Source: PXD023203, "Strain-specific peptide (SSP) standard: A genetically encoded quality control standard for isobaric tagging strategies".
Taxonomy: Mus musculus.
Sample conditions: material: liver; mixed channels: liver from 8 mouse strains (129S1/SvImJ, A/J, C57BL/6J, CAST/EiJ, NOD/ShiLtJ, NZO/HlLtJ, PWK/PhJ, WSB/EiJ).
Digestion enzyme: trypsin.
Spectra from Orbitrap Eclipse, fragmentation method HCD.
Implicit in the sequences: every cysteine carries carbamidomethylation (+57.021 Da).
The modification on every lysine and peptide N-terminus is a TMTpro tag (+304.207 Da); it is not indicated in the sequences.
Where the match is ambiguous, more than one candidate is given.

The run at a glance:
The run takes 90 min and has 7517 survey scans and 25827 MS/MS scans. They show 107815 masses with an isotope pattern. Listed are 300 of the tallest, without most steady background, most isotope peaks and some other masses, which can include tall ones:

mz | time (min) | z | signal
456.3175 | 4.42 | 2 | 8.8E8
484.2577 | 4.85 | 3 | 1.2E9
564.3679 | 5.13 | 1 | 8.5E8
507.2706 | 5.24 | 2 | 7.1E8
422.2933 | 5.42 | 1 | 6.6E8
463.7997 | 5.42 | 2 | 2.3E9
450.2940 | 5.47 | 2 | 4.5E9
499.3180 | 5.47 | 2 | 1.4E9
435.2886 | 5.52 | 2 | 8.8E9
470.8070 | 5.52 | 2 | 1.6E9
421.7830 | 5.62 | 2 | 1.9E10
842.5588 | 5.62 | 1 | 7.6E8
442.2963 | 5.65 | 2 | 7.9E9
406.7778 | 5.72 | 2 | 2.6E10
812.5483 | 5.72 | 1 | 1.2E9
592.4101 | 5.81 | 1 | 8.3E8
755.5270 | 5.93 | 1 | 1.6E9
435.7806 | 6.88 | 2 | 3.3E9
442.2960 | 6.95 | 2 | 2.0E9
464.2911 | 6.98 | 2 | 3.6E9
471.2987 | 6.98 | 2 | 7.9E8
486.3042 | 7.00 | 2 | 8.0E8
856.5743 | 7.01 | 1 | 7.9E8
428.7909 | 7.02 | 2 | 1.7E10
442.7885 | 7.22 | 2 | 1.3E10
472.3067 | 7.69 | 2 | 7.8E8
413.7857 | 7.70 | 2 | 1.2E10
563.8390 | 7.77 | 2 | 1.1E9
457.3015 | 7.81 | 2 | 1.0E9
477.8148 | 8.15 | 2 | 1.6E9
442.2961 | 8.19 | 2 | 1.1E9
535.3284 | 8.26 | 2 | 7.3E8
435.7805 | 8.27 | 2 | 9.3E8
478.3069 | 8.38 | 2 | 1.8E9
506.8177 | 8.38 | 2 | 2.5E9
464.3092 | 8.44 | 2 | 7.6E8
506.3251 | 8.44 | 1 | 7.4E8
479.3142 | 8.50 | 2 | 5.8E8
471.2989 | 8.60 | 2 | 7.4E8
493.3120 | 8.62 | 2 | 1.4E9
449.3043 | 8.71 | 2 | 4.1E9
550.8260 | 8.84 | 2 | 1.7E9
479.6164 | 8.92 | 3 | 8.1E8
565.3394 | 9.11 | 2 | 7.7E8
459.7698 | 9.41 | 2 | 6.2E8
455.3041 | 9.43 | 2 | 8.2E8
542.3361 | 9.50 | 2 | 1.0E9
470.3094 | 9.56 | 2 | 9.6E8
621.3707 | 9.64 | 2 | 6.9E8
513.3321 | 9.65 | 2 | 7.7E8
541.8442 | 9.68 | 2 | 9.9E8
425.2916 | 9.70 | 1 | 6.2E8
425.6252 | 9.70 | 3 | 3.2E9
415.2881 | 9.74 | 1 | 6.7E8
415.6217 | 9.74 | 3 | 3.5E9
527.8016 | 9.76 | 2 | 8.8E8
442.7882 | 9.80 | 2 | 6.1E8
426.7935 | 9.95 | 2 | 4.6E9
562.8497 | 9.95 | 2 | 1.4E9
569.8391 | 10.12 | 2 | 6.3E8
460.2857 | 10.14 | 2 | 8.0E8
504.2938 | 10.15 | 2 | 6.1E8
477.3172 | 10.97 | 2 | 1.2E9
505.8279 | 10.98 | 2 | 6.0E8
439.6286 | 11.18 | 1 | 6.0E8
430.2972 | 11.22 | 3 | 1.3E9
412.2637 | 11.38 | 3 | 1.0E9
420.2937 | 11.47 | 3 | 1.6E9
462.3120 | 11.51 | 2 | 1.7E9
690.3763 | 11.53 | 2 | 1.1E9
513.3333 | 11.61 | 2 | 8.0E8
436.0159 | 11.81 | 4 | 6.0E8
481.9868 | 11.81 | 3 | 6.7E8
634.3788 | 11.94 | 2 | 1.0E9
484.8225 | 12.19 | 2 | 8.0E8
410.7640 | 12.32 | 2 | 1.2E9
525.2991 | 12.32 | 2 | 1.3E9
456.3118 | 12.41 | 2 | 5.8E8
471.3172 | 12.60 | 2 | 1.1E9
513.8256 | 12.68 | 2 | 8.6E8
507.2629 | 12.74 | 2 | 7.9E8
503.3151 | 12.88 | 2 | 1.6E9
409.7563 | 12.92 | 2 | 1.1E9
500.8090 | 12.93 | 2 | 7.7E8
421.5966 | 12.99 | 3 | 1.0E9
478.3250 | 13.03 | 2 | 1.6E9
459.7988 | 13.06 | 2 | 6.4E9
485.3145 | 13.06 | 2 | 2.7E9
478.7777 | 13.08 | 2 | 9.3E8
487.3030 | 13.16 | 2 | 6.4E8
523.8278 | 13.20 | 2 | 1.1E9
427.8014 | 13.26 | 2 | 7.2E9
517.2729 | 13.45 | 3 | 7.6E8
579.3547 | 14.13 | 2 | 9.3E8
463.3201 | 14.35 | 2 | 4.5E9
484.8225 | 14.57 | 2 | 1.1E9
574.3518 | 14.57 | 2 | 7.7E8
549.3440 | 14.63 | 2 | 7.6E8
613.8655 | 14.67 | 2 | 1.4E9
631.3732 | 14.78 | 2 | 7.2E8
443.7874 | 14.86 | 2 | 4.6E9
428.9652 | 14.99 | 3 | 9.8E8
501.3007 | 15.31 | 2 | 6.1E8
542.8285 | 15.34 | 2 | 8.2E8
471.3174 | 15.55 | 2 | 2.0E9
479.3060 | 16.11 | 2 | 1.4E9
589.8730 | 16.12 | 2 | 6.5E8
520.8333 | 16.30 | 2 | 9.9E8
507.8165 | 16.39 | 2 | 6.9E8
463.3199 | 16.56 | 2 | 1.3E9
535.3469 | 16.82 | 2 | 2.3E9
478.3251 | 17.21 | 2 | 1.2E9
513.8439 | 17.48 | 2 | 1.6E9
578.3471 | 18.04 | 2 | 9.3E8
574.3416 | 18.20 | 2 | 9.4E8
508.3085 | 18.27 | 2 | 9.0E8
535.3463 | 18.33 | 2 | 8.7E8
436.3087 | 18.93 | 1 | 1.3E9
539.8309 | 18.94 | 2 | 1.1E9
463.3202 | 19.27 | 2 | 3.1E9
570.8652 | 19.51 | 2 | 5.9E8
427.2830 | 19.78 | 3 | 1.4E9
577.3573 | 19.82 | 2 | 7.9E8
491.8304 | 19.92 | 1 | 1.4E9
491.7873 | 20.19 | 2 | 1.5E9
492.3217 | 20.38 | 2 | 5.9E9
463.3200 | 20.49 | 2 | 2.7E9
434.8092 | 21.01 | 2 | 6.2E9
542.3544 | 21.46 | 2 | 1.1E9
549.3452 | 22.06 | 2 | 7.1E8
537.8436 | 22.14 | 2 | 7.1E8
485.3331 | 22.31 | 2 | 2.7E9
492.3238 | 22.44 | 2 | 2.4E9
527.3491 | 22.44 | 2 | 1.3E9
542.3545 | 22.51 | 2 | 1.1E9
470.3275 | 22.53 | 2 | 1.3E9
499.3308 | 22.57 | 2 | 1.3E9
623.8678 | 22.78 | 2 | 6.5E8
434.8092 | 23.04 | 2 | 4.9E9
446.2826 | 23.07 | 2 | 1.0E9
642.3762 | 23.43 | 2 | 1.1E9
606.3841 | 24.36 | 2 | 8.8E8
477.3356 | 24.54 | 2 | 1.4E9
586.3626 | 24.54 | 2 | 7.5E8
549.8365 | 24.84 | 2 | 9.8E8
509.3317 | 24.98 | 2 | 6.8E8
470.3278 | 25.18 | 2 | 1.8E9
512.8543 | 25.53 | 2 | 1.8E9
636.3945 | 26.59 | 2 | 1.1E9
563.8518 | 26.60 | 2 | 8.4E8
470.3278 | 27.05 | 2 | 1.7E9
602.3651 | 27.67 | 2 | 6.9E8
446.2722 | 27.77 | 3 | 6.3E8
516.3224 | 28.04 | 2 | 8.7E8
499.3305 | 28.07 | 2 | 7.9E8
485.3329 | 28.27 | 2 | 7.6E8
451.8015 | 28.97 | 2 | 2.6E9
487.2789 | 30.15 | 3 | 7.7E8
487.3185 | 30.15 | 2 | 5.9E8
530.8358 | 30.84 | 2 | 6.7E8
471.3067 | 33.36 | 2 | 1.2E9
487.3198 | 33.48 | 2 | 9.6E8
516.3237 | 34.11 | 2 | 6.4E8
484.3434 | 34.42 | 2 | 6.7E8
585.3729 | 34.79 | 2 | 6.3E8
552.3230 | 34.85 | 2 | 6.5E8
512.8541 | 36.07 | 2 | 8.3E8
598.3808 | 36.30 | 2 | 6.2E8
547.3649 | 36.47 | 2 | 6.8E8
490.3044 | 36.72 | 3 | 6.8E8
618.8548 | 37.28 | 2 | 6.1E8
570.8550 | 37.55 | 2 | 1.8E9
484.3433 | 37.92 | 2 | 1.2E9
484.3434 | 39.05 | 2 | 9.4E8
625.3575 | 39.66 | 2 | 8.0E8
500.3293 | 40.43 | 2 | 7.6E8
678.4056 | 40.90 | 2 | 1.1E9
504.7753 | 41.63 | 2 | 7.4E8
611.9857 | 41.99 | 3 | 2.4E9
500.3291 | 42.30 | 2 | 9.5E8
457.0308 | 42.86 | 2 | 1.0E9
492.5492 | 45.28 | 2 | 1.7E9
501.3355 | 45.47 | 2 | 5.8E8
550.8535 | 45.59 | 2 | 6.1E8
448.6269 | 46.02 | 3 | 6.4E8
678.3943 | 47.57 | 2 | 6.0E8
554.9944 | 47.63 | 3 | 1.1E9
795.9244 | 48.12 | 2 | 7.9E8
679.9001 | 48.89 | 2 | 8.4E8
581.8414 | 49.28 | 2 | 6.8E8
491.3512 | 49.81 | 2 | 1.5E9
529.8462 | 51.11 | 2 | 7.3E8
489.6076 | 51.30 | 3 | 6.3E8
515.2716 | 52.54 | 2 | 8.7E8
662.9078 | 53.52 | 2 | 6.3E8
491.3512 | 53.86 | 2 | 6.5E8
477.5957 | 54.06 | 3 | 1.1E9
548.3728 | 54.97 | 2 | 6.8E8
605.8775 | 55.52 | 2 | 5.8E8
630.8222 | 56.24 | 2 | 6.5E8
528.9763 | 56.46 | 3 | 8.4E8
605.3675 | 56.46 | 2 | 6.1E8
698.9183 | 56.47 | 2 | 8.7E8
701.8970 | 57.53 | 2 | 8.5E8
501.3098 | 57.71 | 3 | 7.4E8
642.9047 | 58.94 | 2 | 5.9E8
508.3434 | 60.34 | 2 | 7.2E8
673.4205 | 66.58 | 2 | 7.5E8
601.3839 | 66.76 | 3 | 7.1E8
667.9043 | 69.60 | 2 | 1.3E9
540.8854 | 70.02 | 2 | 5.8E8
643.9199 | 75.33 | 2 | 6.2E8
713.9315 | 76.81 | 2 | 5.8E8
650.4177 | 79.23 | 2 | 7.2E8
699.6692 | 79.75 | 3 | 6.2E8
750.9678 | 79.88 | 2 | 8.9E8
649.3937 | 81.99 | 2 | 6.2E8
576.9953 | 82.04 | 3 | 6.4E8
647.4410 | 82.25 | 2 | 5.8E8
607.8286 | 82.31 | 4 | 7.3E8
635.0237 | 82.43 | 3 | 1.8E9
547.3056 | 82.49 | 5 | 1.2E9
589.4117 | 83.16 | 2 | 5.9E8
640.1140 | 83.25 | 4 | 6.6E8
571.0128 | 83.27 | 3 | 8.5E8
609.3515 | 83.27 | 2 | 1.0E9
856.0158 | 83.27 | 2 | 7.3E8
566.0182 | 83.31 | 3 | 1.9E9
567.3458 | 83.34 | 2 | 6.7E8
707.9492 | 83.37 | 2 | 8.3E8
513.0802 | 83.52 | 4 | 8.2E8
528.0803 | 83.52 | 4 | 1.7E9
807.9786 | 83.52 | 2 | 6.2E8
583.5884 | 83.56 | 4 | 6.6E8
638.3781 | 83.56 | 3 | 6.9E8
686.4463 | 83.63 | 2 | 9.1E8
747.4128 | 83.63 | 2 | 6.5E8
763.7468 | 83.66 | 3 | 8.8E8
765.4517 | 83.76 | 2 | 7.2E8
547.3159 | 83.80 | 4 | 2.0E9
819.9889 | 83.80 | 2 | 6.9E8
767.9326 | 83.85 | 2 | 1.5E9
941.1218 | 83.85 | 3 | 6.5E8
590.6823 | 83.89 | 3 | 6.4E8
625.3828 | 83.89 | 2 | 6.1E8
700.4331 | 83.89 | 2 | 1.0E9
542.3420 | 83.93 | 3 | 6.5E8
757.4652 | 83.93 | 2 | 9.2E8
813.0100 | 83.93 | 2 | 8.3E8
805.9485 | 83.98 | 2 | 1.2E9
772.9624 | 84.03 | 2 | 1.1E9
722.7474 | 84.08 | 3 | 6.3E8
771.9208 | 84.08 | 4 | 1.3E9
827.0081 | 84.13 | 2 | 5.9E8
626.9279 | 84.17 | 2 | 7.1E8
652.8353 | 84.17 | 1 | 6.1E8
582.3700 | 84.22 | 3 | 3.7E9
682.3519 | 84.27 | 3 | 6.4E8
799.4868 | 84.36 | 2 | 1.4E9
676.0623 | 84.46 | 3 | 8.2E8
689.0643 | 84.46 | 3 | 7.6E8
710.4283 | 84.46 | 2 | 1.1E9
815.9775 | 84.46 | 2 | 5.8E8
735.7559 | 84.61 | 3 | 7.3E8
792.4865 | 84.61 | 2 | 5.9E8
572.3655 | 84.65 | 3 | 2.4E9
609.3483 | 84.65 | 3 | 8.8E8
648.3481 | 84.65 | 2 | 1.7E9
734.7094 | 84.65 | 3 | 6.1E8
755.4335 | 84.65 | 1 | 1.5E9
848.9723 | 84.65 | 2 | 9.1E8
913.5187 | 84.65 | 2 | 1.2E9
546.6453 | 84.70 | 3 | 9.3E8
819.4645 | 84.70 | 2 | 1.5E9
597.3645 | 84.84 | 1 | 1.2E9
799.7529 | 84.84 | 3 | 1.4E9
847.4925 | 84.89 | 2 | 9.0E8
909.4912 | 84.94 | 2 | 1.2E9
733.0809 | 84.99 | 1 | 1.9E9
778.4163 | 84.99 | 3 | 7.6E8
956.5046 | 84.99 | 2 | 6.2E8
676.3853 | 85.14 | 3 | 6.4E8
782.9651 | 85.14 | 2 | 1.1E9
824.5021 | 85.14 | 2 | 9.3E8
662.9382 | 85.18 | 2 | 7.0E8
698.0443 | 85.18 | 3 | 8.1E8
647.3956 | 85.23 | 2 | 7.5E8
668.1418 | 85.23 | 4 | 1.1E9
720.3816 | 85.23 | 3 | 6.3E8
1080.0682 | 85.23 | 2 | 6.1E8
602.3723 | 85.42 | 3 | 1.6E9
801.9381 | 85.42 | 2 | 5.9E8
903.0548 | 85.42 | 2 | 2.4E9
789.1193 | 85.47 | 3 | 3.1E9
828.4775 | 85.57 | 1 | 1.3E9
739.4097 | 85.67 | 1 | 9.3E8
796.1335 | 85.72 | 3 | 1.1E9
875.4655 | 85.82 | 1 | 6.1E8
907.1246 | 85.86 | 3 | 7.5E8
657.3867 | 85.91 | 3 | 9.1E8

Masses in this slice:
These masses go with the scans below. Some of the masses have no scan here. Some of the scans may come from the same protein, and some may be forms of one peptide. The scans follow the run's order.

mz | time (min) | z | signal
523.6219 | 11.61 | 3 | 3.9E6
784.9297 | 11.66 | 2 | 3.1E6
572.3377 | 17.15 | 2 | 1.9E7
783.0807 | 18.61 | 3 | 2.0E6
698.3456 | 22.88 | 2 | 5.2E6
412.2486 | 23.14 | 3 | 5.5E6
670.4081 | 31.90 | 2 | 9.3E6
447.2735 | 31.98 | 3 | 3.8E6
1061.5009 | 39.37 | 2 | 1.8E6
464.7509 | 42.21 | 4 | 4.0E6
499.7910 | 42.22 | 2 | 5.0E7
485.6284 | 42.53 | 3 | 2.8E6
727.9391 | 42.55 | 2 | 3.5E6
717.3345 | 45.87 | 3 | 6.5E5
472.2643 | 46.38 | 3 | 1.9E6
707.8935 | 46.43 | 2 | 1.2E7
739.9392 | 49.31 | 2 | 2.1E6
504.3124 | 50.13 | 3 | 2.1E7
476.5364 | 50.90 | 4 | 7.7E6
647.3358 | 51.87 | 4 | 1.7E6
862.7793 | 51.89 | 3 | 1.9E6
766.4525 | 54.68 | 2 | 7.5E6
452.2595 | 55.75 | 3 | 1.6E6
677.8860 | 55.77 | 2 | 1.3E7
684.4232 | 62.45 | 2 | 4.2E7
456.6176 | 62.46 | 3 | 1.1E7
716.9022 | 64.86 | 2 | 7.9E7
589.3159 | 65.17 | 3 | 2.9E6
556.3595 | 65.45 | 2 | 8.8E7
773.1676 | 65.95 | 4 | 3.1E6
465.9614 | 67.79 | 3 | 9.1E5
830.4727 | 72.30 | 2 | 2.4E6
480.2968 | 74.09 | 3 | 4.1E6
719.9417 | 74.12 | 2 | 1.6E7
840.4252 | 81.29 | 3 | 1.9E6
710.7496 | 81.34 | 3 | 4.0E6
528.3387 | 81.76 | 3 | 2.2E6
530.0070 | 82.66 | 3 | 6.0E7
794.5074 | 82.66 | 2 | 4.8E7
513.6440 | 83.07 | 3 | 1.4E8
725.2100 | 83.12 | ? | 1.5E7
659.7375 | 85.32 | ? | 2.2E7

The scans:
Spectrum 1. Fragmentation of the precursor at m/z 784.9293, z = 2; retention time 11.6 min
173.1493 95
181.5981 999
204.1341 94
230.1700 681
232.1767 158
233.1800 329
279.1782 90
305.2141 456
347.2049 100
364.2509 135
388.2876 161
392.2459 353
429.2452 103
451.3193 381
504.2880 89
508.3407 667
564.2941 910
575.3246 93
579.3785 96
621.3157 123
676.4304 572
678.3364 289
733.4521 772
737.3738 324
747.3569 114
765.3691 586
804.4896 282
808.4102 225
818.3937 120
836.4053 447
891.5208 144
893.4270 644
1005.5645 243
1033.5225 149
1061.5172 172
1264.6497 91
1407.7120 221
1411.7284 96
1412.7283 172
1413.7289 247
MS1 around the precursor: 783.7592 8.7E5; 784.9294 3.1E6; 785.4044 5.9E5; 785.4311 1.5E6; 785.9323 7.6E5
Putative peptide: SGDGGSAGPAGK
P(correct): 99%
Peak annotations: 305.2141 = tag ion | 364.2509 = a1 | 392.2459 = b1 | 451.3193 = y1 | 508.3407 = y2 | 564.2941 = b3 | 579.3785 = y3 | 621.3157 = b4 | 676.4304 = y4 | 678.3364 = b5 | 733.4521 = y5 | 737.3738 = a6 | 747.3569 = b6-H2O | 765.3691 = b6 | 804.4896 = y6 | 808.4102 = a7 | 818.3937 = b7-H2O | 836.4053 = b7 | 891.5208 = y7 | 893.4270 = b8 | 1005.5645 = y9 | 1033.5225 = a10 | 1061.5172 = b10

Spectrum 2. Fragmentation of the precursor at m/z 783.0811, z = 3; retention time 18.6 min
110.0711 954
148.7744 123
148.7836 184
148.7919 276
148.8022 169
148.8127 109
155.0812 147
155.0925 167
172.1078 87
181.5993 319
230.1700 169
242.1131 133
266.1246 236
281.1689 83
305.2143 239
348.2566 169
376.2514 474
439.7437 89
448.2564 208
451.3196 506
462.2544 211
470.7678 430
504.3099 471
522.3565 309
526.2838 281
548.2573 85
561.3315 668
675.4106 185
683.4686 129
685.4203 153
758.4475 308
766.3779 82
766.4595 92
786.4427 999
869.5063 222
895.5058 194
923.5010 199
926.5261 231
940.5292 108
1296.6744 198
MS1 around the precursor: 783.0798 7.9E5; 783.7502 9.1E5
Putative peptide: AQGPQHQPGSEGPSYAK
P(correct): 99%
Peak annotations: 110.0711 = immonium H | 155.0812 = int. GP | 242.1131 = int. PGS | 266.1246 = int. QH | 305.2143 = tag ion | 348.2566 = a1 | 376.2514 = b1 | 451.3196 = y1 | 462.2544 = b6++ | 504.3099 = b2 | 522.3565 = y2 | 526.2838 = b7++ | 561.3315 = b3 | 685.4203 = y3 | 758.4475 = a5 | 786.4427 = b5 | 869.5063 = y5 | 895.5058 = a6 | 923.5010 = b6 | 926.5261 = y6 | 1296.6744 = y10

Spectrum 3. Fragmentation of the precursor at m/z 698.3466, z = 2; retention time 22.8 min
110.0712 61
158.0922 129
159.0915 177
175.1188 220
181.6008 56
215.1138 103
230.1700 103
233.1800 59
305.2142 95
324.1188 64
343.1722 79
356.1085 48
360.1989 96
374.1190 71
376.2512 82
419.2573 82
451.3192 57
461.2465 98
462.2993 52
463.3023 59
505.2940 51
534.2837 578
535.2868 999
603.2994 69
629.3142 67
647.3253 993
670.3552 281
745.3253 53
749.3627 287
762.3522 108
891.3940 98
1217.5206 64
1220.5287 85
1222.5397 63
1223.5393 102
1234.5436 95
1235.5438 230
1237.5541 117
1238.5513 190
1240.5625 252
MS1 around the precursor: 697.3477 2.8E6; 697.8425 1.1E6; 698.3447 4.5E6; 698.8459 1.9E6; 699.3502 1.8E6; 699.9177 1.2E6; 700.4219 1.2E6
Putative peptide: AEEDWTGAGR
P(correct): 99%
Peak annotations: 158.0922 = y1-NH3 | 159.0915 = immonium W | 175.1188 = y1 | 215.1138 = y2-NH3 | 305.2142 = tag ion | 343.1722 = y4-NH3 | 356.1085 = int. EED-H2O | 360.1989 = y4 | 374.1190 = int. EED | 376.2512 = b1 | 461.2465 = y5 | 505.2940 = b2 | 629.3142 = y6-H2O | 647.3253 = y6 | 745.3253 = y7-NH3 | 749.3627 = b4 | 762.3522 = y7 | 891.3940 = y8

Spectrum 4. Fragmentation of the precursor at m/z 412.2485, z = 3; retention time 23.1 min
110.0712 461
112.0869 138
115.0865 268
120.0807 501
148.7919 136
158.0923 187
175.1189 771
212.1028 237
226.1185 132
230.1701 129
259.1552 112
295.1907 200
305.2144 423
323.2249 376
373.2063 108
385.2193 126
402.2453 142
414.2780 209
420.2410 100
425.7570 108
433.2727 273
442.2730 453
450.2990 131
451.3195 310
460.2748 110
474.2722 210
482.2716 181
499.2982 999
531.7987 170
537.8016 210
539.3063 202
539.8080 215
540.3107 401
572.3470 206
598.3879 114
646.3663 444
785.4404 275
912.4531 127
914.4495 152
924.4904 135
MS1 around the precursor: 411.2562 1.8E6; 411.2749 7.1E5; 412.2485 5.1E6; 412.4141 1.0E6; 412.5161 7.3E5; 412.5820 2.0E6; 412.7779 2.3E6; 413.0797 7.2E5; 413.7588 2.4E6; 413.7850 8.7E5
Putative peptide: QRFPNIR
P(correct): 99%
Peak annotations: 112.0869 = immonium R-NH3 | 120.0807 = immonium F | 158.0923 = y1-NH3 | 175.1189 = y1 | 212.1028 = int. PN | 295.1907 = b2++ | 305.2144 = tag ion | 385.2193 = y3-NH3 | 402.2453 = y3 | 433.2727 = b1 | 474.2722 = b5++ | 482.2716 = y4-NH3 | 499.2982 = y4 | 572.3470 = b2-NH3 | 646.3663 = y5 | 785.4404 = y6-NH3

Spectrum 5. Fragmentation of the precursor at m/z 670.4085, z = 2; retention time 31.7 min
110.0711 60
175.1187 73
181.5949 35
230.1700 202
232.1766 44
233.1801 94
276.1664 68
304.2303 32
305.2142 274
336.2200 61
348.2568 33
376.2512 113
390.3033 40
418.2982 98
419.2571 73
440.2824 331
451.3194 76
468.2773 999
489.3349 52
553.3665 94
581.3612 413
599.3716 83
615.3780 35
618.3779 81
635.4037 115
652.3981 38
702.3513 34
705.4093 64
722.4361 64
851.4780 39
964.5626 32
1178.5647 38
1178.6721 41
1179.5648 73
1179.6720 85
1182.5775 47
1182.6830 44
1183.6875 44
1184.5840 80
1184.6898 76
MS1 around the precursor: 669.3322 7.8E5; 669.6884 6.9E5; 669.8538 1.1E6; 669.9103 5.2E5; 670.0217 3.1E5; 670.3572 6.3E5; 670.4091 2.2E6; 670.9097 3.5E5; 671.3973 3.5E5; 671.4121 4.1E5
Putative peptide: AIESPSK
P(correct): 99%
Peak annotations: 305.2142 = tag ion | 348.2568 = a1 | 376.2512 = b1 | 451.3194 = y1 | 489.3349 = b2 | 618.3779 = b3 | 635.4037 = y3 | 705.4093 = b4 | 722.4361 = y4 | 851.4780 = y5 | 964.5626 = y6

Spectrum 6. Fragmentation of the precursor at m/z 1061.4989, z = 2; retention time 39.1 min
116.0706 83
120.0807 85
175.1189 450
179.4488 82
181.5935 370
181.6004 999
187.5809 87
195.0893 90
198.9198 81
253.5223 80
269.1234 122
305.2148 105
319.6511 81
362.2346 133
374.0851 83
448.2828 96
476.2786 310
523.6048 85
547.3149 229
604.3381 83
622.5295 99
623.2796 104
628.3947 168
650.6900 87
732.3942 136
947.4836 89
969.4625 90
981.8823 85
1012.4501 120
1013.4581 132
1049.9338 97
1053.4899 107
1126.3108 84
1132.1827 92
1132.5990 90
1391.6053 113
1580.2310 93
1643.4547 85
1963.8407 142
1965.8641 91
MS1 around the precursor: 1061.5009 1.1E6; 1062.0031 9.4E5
Putative peptide: GNAGQTNYGFANSTMER
P(correct): 99%
Peak annotations: 120.0807 = immonium F | 175.1189 = y1 | 305.2148 = tag ion | 362.2346 = b1 | 448.2828 = a2 | 476.2786 = b2 | 547.3149 = b3 | 604.3381 = b4 | 623.2796 = y5 | 732.3942 = b5 | 947.4836 = b7 | 1012.4501 = y9 | 1013.4581 = y9 isotope

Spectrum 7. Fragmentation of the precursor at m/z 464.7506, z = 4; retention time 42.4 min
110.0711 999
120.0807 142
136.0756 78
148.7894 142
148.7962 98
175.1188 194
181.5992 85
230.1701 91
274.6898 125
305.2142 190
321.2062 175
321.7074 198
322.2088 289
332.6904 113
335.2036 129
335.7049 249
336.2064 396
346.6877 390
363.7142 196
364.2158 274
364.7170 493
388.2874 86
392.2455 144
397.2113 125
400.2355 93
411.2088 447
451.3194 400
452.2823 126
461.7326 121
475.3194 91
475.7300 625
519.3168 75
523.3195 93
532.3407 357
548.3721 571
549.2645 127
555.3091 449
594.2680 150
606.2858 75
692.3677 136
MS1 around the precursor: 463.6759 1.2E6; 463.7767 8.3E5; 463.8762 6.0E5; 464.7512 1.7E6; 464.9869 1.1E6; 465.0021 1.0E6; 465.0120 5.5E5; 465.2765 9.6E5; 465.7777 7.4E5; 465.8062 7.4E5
Putative peptide: SYHEEFNPPK
P(correct): 99%
Peak annotations: 110.0711 = immonium H | 120.0807 = immonium F | 136.0756 = immonium Y | 274.6898 = y2++ | 305.2142 = tag ion | 346.6877 = b3++ | 392.2455 = b1 | 411.2088 = b4++ | 451.3194 = y1 | 475.7300 = b5++ | 548.3721 = y2 | 549.2645 = b6++ | 555.3091 = b2 | 606.2858 = b7++ | 692.3677 = b3

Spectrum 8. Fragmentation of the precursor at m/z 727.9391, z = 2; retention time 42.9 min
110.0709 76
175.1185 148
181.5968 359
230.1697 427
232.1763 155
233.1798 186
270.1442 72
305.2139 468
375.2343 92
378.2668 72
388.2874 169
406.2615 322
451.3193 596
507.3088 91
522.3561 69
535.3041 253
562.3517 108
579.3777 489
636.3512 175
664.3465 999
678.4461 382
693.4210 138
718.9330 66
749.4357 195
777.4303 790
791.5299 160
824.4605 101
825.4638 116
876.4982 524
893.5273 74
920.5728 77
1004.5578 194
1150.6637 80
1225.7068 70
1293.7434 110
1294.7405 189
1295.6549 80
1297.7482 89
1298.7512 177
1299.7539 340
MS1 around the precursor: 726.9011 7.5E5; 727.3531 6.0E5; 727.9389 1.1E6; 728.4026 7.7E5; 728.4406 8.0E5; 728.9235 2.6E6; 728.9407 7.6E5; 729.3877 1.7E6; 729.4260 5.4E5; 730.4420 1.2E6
Putative peptide: TEEIVQK
P(correct): 99%
Peak annotations: 305.2139 = tag ion | 378.2668 = a1 | 406.2615 = b1 | 451.3193 = y1 | 507.3088 = a2 | 535.3041 = b2 | 562.3517 = y2-NH3 | 579.3777 = y2 | 636.3512 = a3 | 664.3465 = b3 | 678.4461 = y3 | 718.9330 = prec-H2O++ | 749.4357 = a4 | 777.4303 = b4 | 791.5299 = y4 | 876.4982 = b5 | 920.5728 = y5 | 1004.5578 = b6

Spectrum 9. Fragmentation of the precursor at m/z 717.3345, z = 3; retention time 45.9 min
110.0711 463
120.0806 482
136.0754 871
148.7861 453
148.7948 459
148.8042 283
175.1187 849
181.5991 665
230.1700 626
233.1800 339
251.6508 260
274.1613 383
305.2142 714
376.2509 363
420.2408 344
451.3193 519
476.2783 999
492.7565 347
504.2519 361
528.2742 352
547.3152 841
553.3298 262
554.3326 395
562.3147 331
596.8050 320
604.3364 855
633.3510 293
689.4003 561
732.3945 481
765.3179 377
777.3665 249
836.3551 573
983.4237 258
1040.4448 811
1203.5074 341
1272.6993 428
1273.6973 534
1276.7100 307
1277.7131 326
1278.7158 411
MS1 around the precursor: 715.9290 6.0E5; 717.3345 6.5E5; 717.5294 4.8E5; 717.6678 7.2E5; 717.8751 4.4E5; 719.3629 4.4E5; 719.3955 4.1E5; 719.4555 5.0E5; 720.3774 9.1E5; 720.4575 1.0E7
Putative peptide: GNAGQTNYGFANS[Formyl]TMER
P(correct): 50%
Competing matches: GNAGQTNYGFANST[Formyl]MER [35%]
Peak annotations (first sequence): 120.0806 = immonium F | 136.0754 = immonium Y | 175.1187 = y1 | 305.2142 = tag ion | 476.2783 = b2 | 547.3152 = b3 | 604.3364 = b4 | 732.3945 = b5 | 765.3179 = y6 | 836.3551 = y7 | 983.4237 = y8 | 1040.4448 = y9 | 1203.5074 = y10

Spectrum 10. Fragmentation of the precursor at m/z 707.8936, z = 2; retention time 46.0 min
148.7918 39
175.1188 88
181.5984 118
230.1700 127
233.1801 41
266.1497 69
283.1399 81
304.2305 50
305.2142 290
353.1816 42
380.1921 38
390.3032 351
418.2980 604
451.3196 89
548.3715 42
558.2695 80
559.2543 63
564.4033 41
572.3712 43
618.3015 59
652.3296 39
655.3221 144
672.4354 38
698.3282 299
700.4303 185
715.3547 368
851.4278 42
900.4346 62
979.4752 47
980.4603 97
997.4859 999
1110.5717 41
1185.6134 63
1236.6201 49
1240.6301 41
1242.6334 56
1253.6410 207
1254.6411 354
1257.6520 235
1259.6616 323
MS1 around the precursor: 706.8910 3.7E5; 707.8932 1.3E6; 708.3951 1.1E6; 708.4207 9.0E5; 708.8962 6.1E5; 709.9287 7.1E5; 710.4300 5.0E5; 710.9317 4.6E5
Putative peptide: LPGQPPASMGR
P(correct): 99%
Peak annotations: 175.1188 = y1 | 266.1497 = int. PPA | 283.1399 = int. PGQ | 305.2142 = tag ion | 353.1816 = int. PPAS | 380.1921 = int. PGQP | 390.3032 = a1 | 418.2980 = b1 | 572.3712 = b3 | 618.3015 = y6 | 672.4354 = a4 | 698.3282 = y7-NH3 | 700.4303 = b4 | 715.3547 = y7 | 900.4346 = y9 | 979.4752 = y10-H2O | 980.4603 = y10-NH3 | 997.4859 = y10

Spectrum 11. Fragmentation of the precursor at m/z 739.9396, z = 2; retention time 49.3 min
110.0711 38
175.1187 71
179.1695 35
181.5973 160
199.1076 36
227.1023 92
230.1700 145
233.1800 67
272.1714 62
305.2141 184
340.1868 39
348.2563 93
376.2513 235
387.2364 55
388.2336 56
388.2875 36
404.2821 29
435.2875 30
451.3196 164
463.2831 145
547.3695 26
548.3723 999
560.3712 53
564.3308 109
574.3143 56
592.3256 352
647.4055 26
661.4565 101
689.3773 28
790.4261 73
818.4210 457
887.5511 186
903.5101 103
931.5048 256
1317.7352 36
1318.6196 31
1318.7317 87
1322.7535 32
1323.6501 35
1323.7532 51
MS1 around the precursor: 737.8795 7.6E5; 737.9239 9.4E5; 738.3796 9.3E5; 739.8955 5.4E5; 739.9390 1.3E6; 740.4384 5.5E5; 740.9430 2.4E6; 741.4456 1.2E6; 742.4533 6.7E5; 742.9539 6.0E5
Putative peptide: ASEPEIPK
P(correct): 99%
Peak annotations: 199.1076 = int. EP-CO | 227.1023 = int. EP | 305.2141 = tag ion | 340.1868 = int. PEI | 348.2563 = a1 | 376.2513 = b1 | 387.2364 = y4-NH3++ | 435.2875 = a2 | 451.3196 = y1 | 463.2831 = b2 | 548.3723 = y2 | 564.3308 = a3 | 574.3143 = b3-H2O | 592.3256 = b3 | 661.4565 = y3 | 689.3773 = b4 | 790.4261 = a5 | 818.4210 = b5 | 887.5511 = y5 | 903.5101 = a6 | 931.5048 = b6

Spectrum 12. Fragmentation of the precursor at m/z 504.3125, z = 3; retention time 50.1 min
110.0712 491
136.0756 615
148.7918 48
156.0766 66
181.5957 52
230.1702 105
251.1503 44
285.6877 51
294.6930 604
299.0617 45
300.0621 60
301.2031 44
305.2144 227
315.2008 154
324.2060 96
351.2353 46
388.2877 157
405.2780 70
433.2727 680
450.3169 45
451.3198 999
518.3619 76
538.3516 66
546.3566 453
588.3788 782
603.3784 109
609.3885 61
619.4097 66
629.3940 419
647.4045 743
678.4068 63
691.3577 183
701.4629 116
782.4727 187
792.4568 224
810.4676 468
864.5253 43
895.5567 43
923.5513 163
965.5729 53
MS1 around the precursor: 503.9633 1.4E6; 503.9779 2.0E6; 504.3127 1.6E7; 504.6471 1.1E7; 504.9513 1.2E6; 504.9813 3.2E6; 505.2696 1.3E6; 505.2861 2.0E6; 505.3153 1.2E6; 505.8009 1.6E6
Putative peptide: QLTYIHK
P(correct): 99%
Peak annotations: 110.0712 = immonium H | 136.0756 = immonium Y | 251.1503 = int. IH | 294.6930 = y2++ | 305.2144 = tag ion | 351.2353 = y3++ | 405.2780 = a1 | 433.2727 = b1 | 451.3198 = y1 | 518.3619 = a2 | 546.3566 = b2 | 588.3788 = y2 | 619.4097 = a3 | 629.3940 = b3-H2O | 647.4045 = b3 | 701.4629 = y3 | 782.4727 = a4 | 792.4568 = b4-H2O | 810.4676 = b4 | 864.5253 = y4 | 895.5567 = a5 | 923.5513 = b5 | 965.5729 = y5

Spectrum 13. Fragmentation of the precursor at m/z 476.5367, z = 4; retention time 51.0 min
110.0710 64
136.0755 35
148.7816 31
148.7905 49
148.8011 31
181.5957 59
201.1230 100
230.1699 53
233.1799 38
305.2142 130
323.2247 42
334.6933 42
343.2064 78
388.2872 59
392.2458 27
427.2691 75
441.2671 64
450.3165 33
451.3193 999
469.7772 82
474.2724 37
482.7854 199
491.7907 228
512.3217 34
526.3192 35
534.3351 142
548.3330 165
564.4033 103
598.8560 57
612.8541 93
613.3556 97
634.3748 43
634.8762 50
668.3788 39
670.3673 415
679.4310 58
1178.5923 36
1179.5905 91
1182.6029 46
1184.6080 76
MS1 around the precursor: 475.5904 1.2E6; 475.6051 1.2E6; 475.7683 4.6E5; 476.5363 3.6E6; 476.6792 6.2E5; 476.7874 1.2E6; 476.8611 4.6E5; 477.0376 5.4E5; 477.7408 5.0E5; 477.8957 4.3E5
Putative peptide: SHRPVTLEDLK
P(correct): 99%
Peak annotations: 110.0710 = immonium H | 201.1230 = int. VT | 305.2142 = tag ion | 334.6933 = b3-NH3++ | 343.2064 = b3++ | 392.2458 = b1 | 441.2671 = b5++ | 451.3193 = y1 | 482.7854 = b6-H2O++ | 491.7907 = b6++ | 548.3330 = b7++ | 564.4033 = y2 | 612.8541 = b8++ | 613.3556 = b8++ isotope | 668.3788 = b3-NH3 | 670.3673 = b9++ | 679.4310 = y3

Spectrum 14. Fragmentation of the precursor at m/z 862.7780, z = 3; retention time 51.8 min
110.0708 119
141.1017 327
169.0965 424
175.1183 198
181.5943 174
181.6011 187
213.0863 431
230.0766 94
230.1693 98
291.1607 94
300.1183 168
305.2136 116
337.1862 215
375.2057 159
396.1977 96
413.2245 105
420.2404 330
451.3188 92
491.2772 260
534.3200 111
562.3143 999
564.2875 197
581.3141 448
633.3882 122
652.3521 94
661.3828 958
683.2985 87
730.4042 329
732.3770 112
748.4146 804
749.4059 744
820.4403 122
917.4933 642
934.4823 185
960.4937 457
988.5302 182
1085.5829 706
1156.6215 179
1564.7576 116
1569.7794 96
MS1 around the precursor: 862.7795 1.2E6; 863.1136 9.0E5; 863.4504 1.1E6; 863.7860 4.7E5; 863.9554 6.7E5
Putative peptide: DAAVSPDLGAGGDAPAPAPAPAHTR
P(correct): 99%
Peak annotations: 110.0708 = immonium H | 141.1017 = int. AP-CO | 169.0965 = int. AP | 175.1183 = y1 | 213.0863 = int. PD | 230.0766 = int. GGD | 291.1607 = y5++ | 300.1183 = int. SPD | 305.2136 = tag ion | 337.1862 = int. APAP | 375.2057 = y7++ | 396.1977 = y3-NH3 | 413.2245 = y3 | 420.2404 = b1 | 491.2772 = b2 | 534.3200 = a3 | 562.3143 = b3 | 564.2875 = y5-NH3 | 581.3141 = y5 | 633.3882 = a4 | 652.3521 = y6 | 661.3828 = b4 | 730.4042 = b5-H2O | 732.3770 = y7-NH3 | 748.4146 = b5 | 749.4059 = y7 | 820.4403 = y8 | 917.4933 = y9 | 960.4937 = b7 | 988.5302 = y10 | 1085.5829 = y11 | 1156.6215 = y12

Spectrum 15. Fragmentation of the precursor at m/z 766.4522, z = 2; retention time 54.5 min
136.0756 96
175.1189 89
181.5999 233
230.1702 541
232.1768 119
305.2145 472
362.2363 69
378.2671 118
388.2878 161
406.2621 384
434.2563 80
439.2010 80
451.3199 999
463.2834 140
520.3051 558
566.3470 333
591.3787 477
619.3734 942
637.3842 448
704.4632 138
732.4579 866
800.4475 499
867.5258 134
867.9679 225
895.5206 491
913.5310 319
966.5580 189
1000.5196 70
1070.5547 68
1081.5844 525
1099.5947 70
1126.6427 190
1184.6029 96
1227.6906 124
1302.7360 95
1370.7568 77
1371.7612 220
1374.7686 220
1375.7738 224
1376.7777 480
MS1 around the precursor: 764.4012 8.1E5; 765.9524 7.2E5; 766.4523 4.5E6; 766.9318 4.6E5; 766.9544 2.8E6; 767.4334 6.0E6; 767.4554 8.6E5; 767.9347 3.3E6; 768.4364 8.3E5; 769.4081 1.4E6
Putative peptide: TGGVLYADK
P(correct): 99%
Peak annotations: 136.0756 = immonium Y | 305.2145 = tag ion | 378.2671 = a1 | 406.2621 = b1 | 451.3199 = y1 | 463.2834 = b2 | 520.3051 = b3 | 566.3470 = y2 | 591.3787 = a4 | 619.3734 = b4 | 637.3842 = y3 | 704.4632 = a5 | 732.4579 = b5 | 800.4475 = y4 | 867.5258 = a6 | 895.5206 = b6 | 913.5310 = y5 | 966.5580 = b7 | 1081.5844 = b8 | 1126.6427 = y8

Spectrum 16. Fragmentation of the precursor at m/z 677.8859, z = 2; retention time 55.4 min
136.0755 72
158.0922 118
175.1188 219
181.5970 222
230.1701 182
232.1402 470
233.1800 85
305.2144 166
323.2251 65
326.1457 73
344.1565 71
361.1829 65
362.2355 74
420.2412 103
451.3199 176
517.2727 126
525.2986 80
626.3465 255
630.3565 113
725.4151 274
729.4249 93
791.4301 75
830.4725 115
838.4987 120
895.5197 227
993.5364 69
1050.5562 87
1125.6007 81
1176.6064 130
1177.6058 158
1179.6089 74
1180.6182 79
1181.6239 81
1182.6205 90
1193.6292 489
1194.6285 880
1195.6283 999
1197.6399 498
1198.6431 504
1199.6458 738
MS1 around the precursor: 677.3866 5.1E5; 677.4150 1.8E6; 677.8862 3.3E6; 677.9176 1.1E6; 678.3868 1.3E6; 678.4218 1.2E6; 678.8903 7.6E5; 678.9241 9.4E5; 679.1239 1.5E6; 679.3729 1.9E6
Putative peptide: GYTVLGVEGR
P(correct): 99%
Peak annotations: 136.0755 = immonium Y | 158.0922 = y1-NH3 | 175.1188 = y1 | 232.1402 = y2 | 305.2144 = tag ion | 344.1565 = y3-NH3 | 361.1829 = y3 | 362.2355 = b1 | 517.2727 = y5 | 525.2986 = b2 | 626.3465 = b3 | 630.3565 = y6 | 725.4151 = b4 | 729.4249 = y7 | 830.4725 = y8 | 838.4987 = b5 | 895.5197 = b6 | 993.5364 = y9

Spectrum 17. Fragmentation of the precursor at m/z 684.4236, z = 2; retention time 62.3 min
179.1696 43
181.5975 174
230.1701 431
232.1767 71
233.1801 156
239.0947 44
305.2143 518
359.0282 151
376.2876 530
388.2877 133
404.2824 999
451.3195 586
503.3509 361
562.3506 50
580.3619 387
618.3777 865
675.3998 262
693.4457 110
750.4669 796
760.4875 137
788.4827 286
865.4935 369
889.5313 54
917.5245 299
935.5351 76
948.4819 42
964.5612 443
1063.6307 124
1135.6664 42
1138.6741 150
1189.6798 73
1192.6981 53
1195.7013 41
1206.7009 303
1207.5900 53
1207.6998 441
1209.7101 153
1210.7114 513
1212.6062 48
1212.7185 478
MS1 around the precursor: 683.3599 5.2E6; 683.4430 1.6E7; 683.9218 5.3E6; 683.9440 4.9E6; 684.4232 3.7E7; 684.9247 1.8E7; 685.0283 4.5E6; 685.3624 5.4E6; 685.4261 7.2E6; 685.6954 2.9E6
Putative peptide: VVDGLEK
P(correct): 99%
Peak annotations: 305.2143 = tag ion | 376.2876 = a1 | 404.2824 = b1 | 451.3195 = y1 | 503.3509 = b2 | 562.3506 = y2-H2O | 580.3619 = y2 | 618.3777 = b3 | 675.3998 = b4 | 693.4457 = y3 | 750.4669 = y4 | 760.4875 = a5 | 788.4827 = b5 | 865.4935 = y5 | 889.5313 = a6 | 917.5245 = b6 | 964.5612 = y6

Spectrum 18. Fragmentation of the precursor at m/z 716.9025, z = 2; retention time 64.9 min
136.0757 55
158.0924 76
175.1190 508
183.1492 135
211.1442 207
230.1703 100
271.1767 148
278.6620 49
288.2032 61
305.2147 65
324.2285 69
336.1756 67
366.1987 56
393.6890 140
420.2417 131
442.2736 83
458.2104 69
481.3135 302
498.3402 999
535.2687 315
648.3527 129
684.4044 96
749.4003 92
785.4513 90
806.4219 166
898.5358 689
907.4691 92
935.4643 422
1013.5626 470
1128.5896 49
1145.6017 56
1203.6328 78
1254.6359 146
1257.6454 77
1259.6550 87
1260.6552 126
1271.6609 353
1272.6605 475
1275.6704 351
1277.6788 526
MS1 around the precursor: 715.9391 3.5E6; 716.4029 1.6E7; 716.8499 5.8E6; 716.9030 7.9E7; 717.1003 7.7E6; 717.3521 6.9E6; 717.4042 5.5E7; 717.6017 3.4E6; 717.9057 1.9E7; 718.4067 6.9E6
Putative peptide: DDITGEPLIR
P(correct): 99%
Peak annotations: 158.0924 = y1-NH3 | 175.1190 = y1 | 183.1492 = int. PL-CO | 211.1442 = int. PL | 271.1767 = y2-NH3 | 288.2032 = y2 | 305.2147 = tag ion | 324.2285 = int. PLI | 420.2417 = b1 | 481.3135 = y4-NH3 | 498.3402 = y4 | 535.2687 = b2 | 648.3527 = b3 | 684.4044 = y6 | 749.4003 = b4 | 785.4513 = y7 | 806.4219 = b5 | 898.5358 = y8 | 907.4691 = a6 | 935.4643 = b6 | 1013.5626 = y9 | 1145.6017 = b8

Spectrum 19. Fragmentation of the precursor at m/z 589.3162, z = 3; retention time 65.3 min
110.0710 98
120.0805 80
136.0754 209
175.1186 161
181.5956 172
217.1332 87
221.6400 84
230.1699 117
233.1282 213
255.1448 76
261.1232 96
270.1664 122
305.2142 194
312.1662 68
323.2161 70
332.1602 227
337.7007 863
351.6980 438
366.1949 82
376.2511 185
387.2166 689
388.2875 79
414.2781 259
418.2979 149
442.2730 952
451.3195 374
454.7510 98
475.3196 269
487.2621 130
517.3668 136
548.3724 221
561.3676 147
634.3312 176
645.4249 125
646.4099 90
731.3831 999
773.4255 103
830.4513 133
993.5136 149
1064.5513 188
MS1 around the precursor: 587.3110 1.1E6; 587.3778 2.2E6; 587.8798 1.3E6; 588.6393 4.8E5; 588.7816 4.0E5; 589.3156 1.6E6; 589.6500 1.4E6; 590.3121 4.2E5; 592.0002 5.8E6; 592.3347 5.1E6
Putative peptide: HPYAYVPFSAGPR
P(correct): 99%
Peak annotations: 110.0710 = immonium H | 120.0805 = immonium F | 136.0754 = immonium Y | 175.1186 = y1 | 221.6400 = b1++ | 233.1282 = int. PY-CO | 255.1448 = y2-NH3 | 261.1232 = int. PY | 270.1664 = b2++ | 305.2142 = tag ion | 312.1662 = y3-NH3 | 332.1602 = int. PYA | 351.6980 = b3++ | 366.1949 = y7++ | 387.2166 = b4++ | 414.2781 = a1 | 442.2730 = b1 | 487.2621 = y5 | 634.3312 = y6 | 731.3831 = y7 | 773.4255 = b4 | 830.4513 = y8 | 993.5136 = y9 | 1064.5513 = y10

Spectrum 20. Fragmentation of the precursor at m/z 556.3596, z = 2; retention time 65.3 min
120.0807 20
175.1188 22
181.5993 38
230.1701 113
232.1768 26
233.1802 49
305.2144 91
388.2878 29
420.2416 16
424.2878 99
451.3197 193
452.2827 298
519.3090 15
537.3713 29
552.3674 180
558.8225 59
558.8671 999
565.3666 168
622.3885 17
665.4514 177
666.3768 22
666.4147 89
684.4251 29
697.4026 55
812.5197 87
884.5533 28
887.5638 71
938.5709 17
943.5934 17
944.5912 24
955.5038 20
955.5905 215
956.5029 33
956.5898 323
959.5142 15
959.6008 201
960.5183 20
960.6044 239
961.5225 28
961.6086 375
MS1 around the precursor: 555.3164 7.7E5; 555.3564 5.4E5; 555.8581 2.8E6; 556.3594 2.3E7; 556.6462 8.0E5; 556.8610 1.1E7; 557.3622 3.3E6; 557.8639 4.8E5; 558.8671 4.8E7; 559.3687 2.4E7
Putative peptide: unknown

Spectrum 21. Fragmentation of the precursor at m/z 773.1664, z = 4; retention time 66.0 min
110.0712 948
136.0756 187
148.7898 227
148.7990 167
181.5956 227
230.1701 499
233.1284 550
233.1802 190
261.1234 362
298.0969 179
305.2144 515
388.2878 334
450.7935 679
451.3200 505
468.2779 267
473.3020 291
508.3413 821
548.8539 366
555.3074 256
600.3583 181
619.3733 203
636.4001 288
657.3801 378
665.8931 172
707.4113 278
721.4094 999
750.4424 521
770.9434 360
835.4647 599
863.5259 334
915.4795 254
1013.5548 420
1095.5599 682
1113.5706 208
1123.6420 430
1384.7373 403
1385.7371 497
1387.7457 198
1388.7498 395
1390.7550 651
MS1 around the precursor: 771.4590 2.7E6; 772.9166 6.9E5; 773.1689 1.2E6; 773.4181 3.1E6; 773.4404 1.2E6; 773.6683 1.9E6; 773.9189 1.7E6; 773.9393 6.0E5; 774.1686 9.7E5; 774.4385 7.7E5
Putative peptide: unassigned

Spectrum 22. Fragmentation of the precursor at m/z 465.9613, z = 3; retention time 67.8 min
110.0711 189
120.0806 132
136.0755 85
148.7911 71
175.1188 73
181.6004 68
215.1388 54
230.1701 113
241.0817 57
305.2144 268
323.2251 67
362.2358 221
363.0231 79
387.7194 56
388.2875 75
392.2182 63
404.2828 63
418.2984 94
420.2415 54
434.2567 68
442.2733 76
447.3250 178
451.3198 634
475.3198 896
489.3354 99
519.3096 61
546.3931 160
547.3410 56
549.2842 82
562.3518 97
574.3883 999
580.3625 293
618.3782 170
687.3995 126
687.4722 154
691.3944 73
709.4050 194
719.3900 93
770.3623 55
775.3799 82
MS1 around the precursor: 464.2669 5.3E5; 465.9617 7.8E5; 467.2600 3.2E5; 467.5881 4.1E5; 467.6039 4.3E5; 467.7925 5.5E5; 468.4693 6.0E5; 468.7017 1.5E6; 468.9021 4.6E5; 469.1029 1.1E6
Putative peptide: GLVIEEK
P(correct): 98%
Peak annotations: 305.2144 = tag ion | 362.2358 = b1 | 447.3250 = a2 | 451.3198 = y1 | 475.3198 = b2 | 546.3931 = a3 | 562.3518 = y2-H2O | 574.3883 = b3 | 580.3625 = y2 | 687.4722 = b4 | 691.3944 = y3-H2O | 709.4050 = y3

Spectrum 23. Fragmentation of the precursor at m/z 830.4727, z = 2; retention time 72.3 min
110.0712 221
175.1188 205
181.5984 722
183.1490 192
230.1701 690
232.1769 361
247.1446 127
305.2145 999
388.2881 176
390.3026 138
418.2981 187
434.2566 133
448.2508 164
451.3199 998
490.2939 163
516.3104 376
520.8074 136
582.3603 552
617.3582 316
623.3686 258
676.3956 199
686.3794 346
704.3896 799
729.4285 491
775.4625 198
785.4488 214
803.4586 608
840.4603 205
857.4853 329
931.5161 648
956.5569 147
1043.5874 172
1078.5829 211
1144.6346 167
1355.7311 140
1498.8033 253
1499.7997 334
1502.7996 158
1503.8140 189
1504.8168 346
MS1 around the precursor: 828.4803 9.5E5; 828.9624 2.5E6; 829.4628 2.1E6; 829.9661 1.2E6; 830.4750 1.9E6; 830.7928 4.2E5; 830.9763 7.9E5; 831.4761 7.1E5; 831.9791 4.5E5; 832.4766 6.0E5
Putative peptide: PNTSVQFMK
P(correct): 99%
Peak annotations: 305.2145 = tag ion | 451.3199 = y1 | 516.3104 = b2 | 582.3603 = y2 | 617.3582 = b3 | 676.3956 = a4 | 686.3794 = b4-H2O | 704.3896 = b4 | 729.4285 = y3 | 775.4625 = a5 | 785.4488 = b5-H2O | 803.4586 = b5 | 840.4603 = y4-NH3 | 857.4853 = y4 | 931.5161 = b6 | 956.5569 = y5 | 1043.5874 = y6 | 1078.5829 = b7 | 1144.6346 = y7

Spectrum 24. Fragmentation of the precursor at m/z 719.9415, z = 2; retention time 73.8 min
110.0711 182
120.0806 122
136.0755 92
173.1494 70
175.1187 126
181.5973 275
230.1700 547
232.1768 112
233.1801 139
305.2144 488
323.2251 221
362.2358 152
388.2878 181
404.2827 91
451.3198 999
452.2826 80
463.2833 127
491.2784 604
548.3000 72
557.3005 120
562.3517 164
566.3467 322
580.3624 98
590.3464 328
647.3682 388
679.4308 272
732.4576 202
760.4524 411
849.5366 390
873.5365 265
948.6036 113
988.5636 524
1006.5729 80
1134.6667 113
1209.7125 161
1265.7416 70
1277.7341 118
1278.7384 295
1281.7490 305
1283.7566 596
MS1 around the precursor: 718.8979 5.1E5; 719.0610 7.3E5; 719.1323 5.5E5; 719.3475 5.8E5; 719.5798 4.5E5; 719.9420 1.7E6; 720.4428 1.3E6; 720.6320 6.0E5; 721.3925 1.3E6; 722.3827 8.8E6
Putative peptide: GEVGLLDK
P(correct): 99%
Peak annotations: 305.2144 = tag ion | 362.2358 = b1 | 451.3198 = y1 | 463.2833 = a2 | 491.2784 = b2 | 562.3517 = a3 | 566.3467 = y2 | 590.3464 = b3 | 647.3682 = b4 | 679.4308 = y3 | 732.4576 = a5 | 760.4524 = b5 | 849.5366 = y5 | 873.5365 = b6 | 948.6036 = y6 | 988.5636 = b7

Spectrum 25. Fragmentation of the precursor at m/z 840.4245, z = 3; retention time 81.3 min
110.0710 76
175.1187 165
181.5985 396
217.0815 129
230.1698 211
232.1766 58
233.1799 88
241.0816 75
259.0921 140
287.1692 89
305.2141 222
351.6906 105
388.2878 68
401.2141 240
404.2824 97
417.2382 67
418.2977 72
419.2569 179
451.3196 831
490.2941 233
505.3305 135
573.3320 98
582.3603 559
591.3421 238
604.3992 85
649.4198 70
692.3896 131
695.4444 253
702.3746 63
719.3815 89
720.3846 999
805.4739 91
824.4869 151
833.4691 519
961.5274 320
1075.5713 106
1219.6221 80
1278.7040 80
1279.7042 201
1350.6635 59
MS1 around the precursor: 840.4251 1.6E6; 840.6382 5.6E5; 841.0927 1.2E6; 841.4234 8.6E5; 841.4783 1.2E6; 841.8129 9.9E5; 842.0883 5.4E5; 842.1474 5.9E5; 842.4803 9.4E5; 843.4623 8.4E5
Putative peptide: NATELQNSGMSEEELMK
P(correct): 99%
Peak annotations: 217.0815 = int. SE | 241.0816 = int. EE-H2O | 259.0921 = int. EE | 305.2141 = tag ion | 419.2569 = b1 | 451.3196 = y1 | 490.2941 = b2 | 573.3320 = b3-H2O | 582.3603 = y2 | 591.3421 = b3 | 692.3896 = a4 | 695.4444 = y3 | 702.3746 = b4-H2O | 720.3846 = b4 | 805.4739 = a5 | 824.4869 = y4 | 833.4691 = b5 | 961.5274 = b6 | 1075.5713 = b7 | 1219.6221 = b9 | 1350.6635 = b10

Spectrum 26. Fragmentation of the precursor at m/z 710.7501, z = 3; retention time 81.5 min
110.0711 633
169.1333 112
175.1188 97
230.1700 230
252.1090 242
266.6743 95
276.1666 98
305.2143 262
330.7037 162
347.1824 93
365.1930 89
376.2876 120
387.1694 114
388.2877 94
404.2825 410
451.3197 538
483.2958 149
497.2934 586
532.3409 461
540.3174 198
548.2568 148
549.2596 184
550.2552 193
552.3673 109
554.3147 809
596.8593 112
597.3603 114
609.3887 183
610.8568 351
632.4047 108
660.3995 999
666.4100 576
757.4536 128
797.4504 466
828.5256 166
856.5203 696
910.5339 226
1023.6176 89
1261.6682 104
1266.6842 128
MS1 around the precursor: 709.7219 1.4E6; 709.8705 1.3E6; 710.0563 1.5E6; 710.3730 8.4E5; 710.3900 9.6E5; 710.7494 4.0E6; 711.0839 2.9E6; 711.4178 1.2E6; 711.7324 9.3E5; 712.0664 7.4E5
Putative peptide: VQQPVHNLLMGGTK
P(correct): 99%
Peak annotations: 110.0711 = immonium H | 252.1090 = int. HN | 305.2143 = tag ion | 365.1930 = int. HNL | 376.2876 = a1 | 404.2825 = b1 | 451.3197 = y1 | 497.2934 = b6++ | 532.3409 = b2 | 552.3673 = y2 | 554.3147 = b7++ | 609.3887 = y3 | 610.8568 = b8++ | 632.4047 = a3 | 660.3995 = b3 | 666.4100 = y4 | 757.4536 = b4 | 797.4504 = y5 | 828.5256 = a5 | 856.5203 = b5 | 910.5339 = y6 | 1023.6176 = y7

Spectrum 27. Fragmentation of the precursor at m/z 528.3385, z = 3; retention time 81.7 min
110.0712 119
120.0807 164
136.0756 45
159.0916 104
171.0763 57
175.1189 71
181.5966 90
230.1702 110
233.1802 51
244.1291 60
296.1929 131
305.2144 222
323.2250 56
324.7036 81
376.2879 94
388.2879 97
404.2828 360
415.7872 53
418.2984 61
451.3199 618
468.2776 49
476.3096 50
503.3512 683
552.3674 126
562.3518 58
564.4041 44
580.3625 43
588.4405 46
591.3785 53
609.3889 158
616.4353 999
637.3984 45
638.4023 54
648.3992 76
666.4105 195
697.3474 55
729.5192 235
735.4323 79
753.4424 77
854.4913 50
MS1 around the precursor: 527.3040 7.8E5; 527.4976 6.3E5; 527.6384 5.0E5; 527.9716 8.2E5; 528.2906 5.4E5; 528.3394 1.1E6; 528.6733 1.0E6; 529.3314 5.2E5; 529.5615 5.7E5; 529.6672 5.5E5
Putative peptide: VVLITSGGTK
P(correct): 99%
Peak annotations: 296.1929 = y3-H2O++ | 305.2144 = tag ion | 324.7036 = y4-H2O++ | 376.2879 = a1 | 404.2828 = b1 | 451.3199 = y1 | 503.3512 = b2 | 552.3674 = y2 | 588.4405 = a3 | 591.3785 = y3-H2O | 609.3889 = y3 | 616.4353 = b3 | 648.3992 = y4-H2O | 666.4105 = y4 | 729.5192 = b4 | 735.4323 = y5-H2O | 753.4424 = y5 | 854.4913 = y6

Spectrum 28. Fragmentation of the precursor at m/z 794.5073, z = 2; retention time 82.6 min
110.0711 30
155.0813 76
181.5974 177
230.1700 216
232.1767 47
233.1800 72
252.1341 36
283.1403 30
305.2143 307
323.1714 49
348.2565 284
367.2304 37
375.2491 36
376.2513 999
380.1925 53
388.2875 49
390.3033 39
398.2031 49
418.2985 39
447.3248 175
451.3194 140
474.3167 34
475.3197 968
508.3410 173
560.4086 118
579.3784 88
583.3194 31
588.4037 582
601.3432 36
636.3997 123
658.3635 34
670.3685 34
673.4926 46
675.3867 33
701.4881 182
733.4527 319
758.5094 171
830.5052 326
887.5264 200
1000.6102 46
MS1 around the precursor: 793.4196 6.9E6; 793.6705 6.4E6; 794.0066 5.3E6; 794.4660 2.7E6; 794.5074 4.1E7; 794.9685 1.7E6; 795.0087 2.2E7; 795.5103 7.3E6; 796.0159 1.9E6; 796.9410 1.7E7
Putative peptide: AVLLGPPGAGK
P(correct): 99%
Peak annotations: 155.0813 = int. GP | 252.1341 = int. GPP | 283.1403 = int. PGAG | 305.2143 = tag ion | 323.1714 = int. PPGA | 348.2565 = a1 | 367.2304 = y5++ | 376.2513 = b1 | 380.1925 = int. PPGAG | 447.3248 = a2 | 451.3194 = y1 | 475.3197 = b2 | 508.3410 = y2 | 560.4086 = a3 | 579.3784 = y3 | 588.4037 = b3 | 636.3997 = y4 | 673.4926 = a4 | 701.4881 = b4 | 733.4527 = y5 | 758.5094 = b5 | 830.5052 = y6 | 887.5264 = y7 | 1000.6102 = y8

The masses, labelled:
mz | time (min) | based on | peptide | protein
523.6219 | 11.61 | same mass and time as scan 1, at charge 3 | SGDGGSAGPAGK | Cdv3
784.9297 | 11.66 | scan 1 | SGDGGSAGPAGK | Cdv3
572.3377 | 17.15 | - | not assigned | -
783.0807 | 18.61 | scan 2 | AQGPQHQPGSEGPSYAK | Timm50
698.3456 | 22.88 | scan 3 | AEEDWTGAGR | Cyp4v2
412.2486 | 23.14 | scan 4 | QRFPNIR | Pipox
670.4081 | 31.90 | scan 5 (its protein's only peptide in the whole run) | AIESPSK | Reep6 (rests on one peptide)
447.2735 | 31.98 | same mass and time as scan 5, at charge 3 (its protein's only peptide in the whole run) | AIESPSK | Reep6 (rests on one peptide)
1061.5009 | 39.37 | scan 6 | GNAGQTNYGFANSTMER | Fasn
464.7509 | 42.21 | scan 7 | SYHEEFNPPK | Ak2
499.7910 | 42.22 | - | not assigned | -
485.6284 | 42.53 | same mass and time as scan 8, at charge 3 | TEEIVQK | Crot
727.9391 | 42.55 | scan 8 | TEEIVQK | Crot
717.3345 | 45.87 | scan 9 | GNAGQTNYGFANS[Formyl]TMER (site uncertain) | Fasn
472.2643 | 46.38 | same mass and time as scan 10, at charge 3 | LPGQPPASMGR | Gdi2
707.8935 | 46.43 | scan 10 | LPGQPPASMGR | Gdi2
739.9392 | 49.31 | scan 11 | ASEPEIPK | Ak2
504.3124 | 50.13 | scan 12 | QLTYIHK | Crot
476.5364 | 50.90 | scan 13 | SHRPVTLEDLK | Cyp4v2
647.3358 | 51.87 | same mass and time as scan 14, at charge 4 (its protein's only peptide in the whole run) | DAAVSPDLGAGGDAPAPAPAPAHTR | Dgat1 (rests on one peptide)
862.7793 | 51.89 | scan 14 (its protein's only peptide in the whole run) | DAAVSPDLGAGGDAPAPAPAPAHTR | Dgat1 (rests on one peptide)
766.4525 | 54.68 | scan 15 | TGGVLYADK | Pipox
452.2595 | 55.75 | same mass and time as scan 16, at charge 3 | GYTVLGVEGR | Fasn
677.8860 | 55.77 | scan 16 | GYTVLGVEGR | Fasn
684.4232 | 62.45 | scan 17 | VVDGLEK | Comt
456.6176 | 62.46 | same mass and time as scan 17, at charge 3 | VVDGLEK | Comt
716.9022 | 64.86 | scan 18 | DDITGEPLIR | Ak2
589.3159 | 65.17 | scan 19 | HPYAYVPFSAGPR | Cyp4v2
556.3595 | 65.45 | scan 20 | not assigned | -
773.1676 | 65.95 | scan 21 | not assigned | -
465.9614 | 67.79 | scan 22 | GLVIEEK | Ppcs
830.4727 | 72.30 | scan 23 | PNTSVQFMK | Fasn
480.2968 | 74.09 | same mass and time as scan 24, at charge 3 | GEVGLLDK | Pipox
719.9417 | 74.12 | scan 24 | GEVGLLDK | Pipox
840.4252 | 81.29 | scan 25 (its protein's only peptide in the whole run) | NATELQNSGMSEEELMK | Pex19 (rests on one peptide)
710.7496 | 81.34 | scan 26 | VQQPVHNLLMGGTK | Comt
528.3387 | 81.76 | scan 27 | VVLITSGGTK | Ppcs
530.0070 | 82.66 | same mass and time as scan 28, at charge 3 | AVLLGPPGAGK | Ak2
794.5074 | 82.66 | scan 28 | AVLLGPPGAGK | Ak2
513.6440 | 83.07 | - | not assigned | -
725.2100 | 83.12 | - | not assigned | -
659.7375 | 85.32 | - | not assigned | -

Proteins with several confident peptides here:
- Scans 3, 13 and 19: 3 peptides of Cytochrome P450 4V2 (Cyp4v2, Q9DBW0). These scans cover residues 278-287, 366-376 and 453-465 of its 525 residues.
- Scans 4, 15 and 24: 3 peptides of Peroxisomal sarcosine oxidase (Pipox, Q9D826). These scans cover residues 127-133 and 137-153 of its 390 residues.
- Scans 6, 9, 16 and 23: 3 peptides of Fatty acid synthase (Fasn, P19096). These scans cover residues 194-202, 469-478 and 2020-2036 of its 2504 residues.
- Scans 7, 11, 18 and 28: 4 peptides of Adenylate kinase 2, mitochondrial (Ak2, Q9WTP6). These scans cover residues 7-14, 18-28, 151-160 and 165-174 of its 239 residues.
- Scans 8 and 12: 2 peptides of Peroxisomal carnitine O-octanoyltransferase (Crot, Q9DC50). These scans cover residues 51-57 and 220-226 of its 612 residues.
- Scans 17 and 26: 2 peptides of Catechol O-methyltransferase (Comt, O88587). These scans cover residues 35-48 and 246-252 of its 265 residues.
- Scans 22 and 27: 2 peptides of Phosphopantothenate--cysteine ligase (Ppcs, Q8VDG5). These scans cover residues 37-46 and 288-294 of its 311 residues.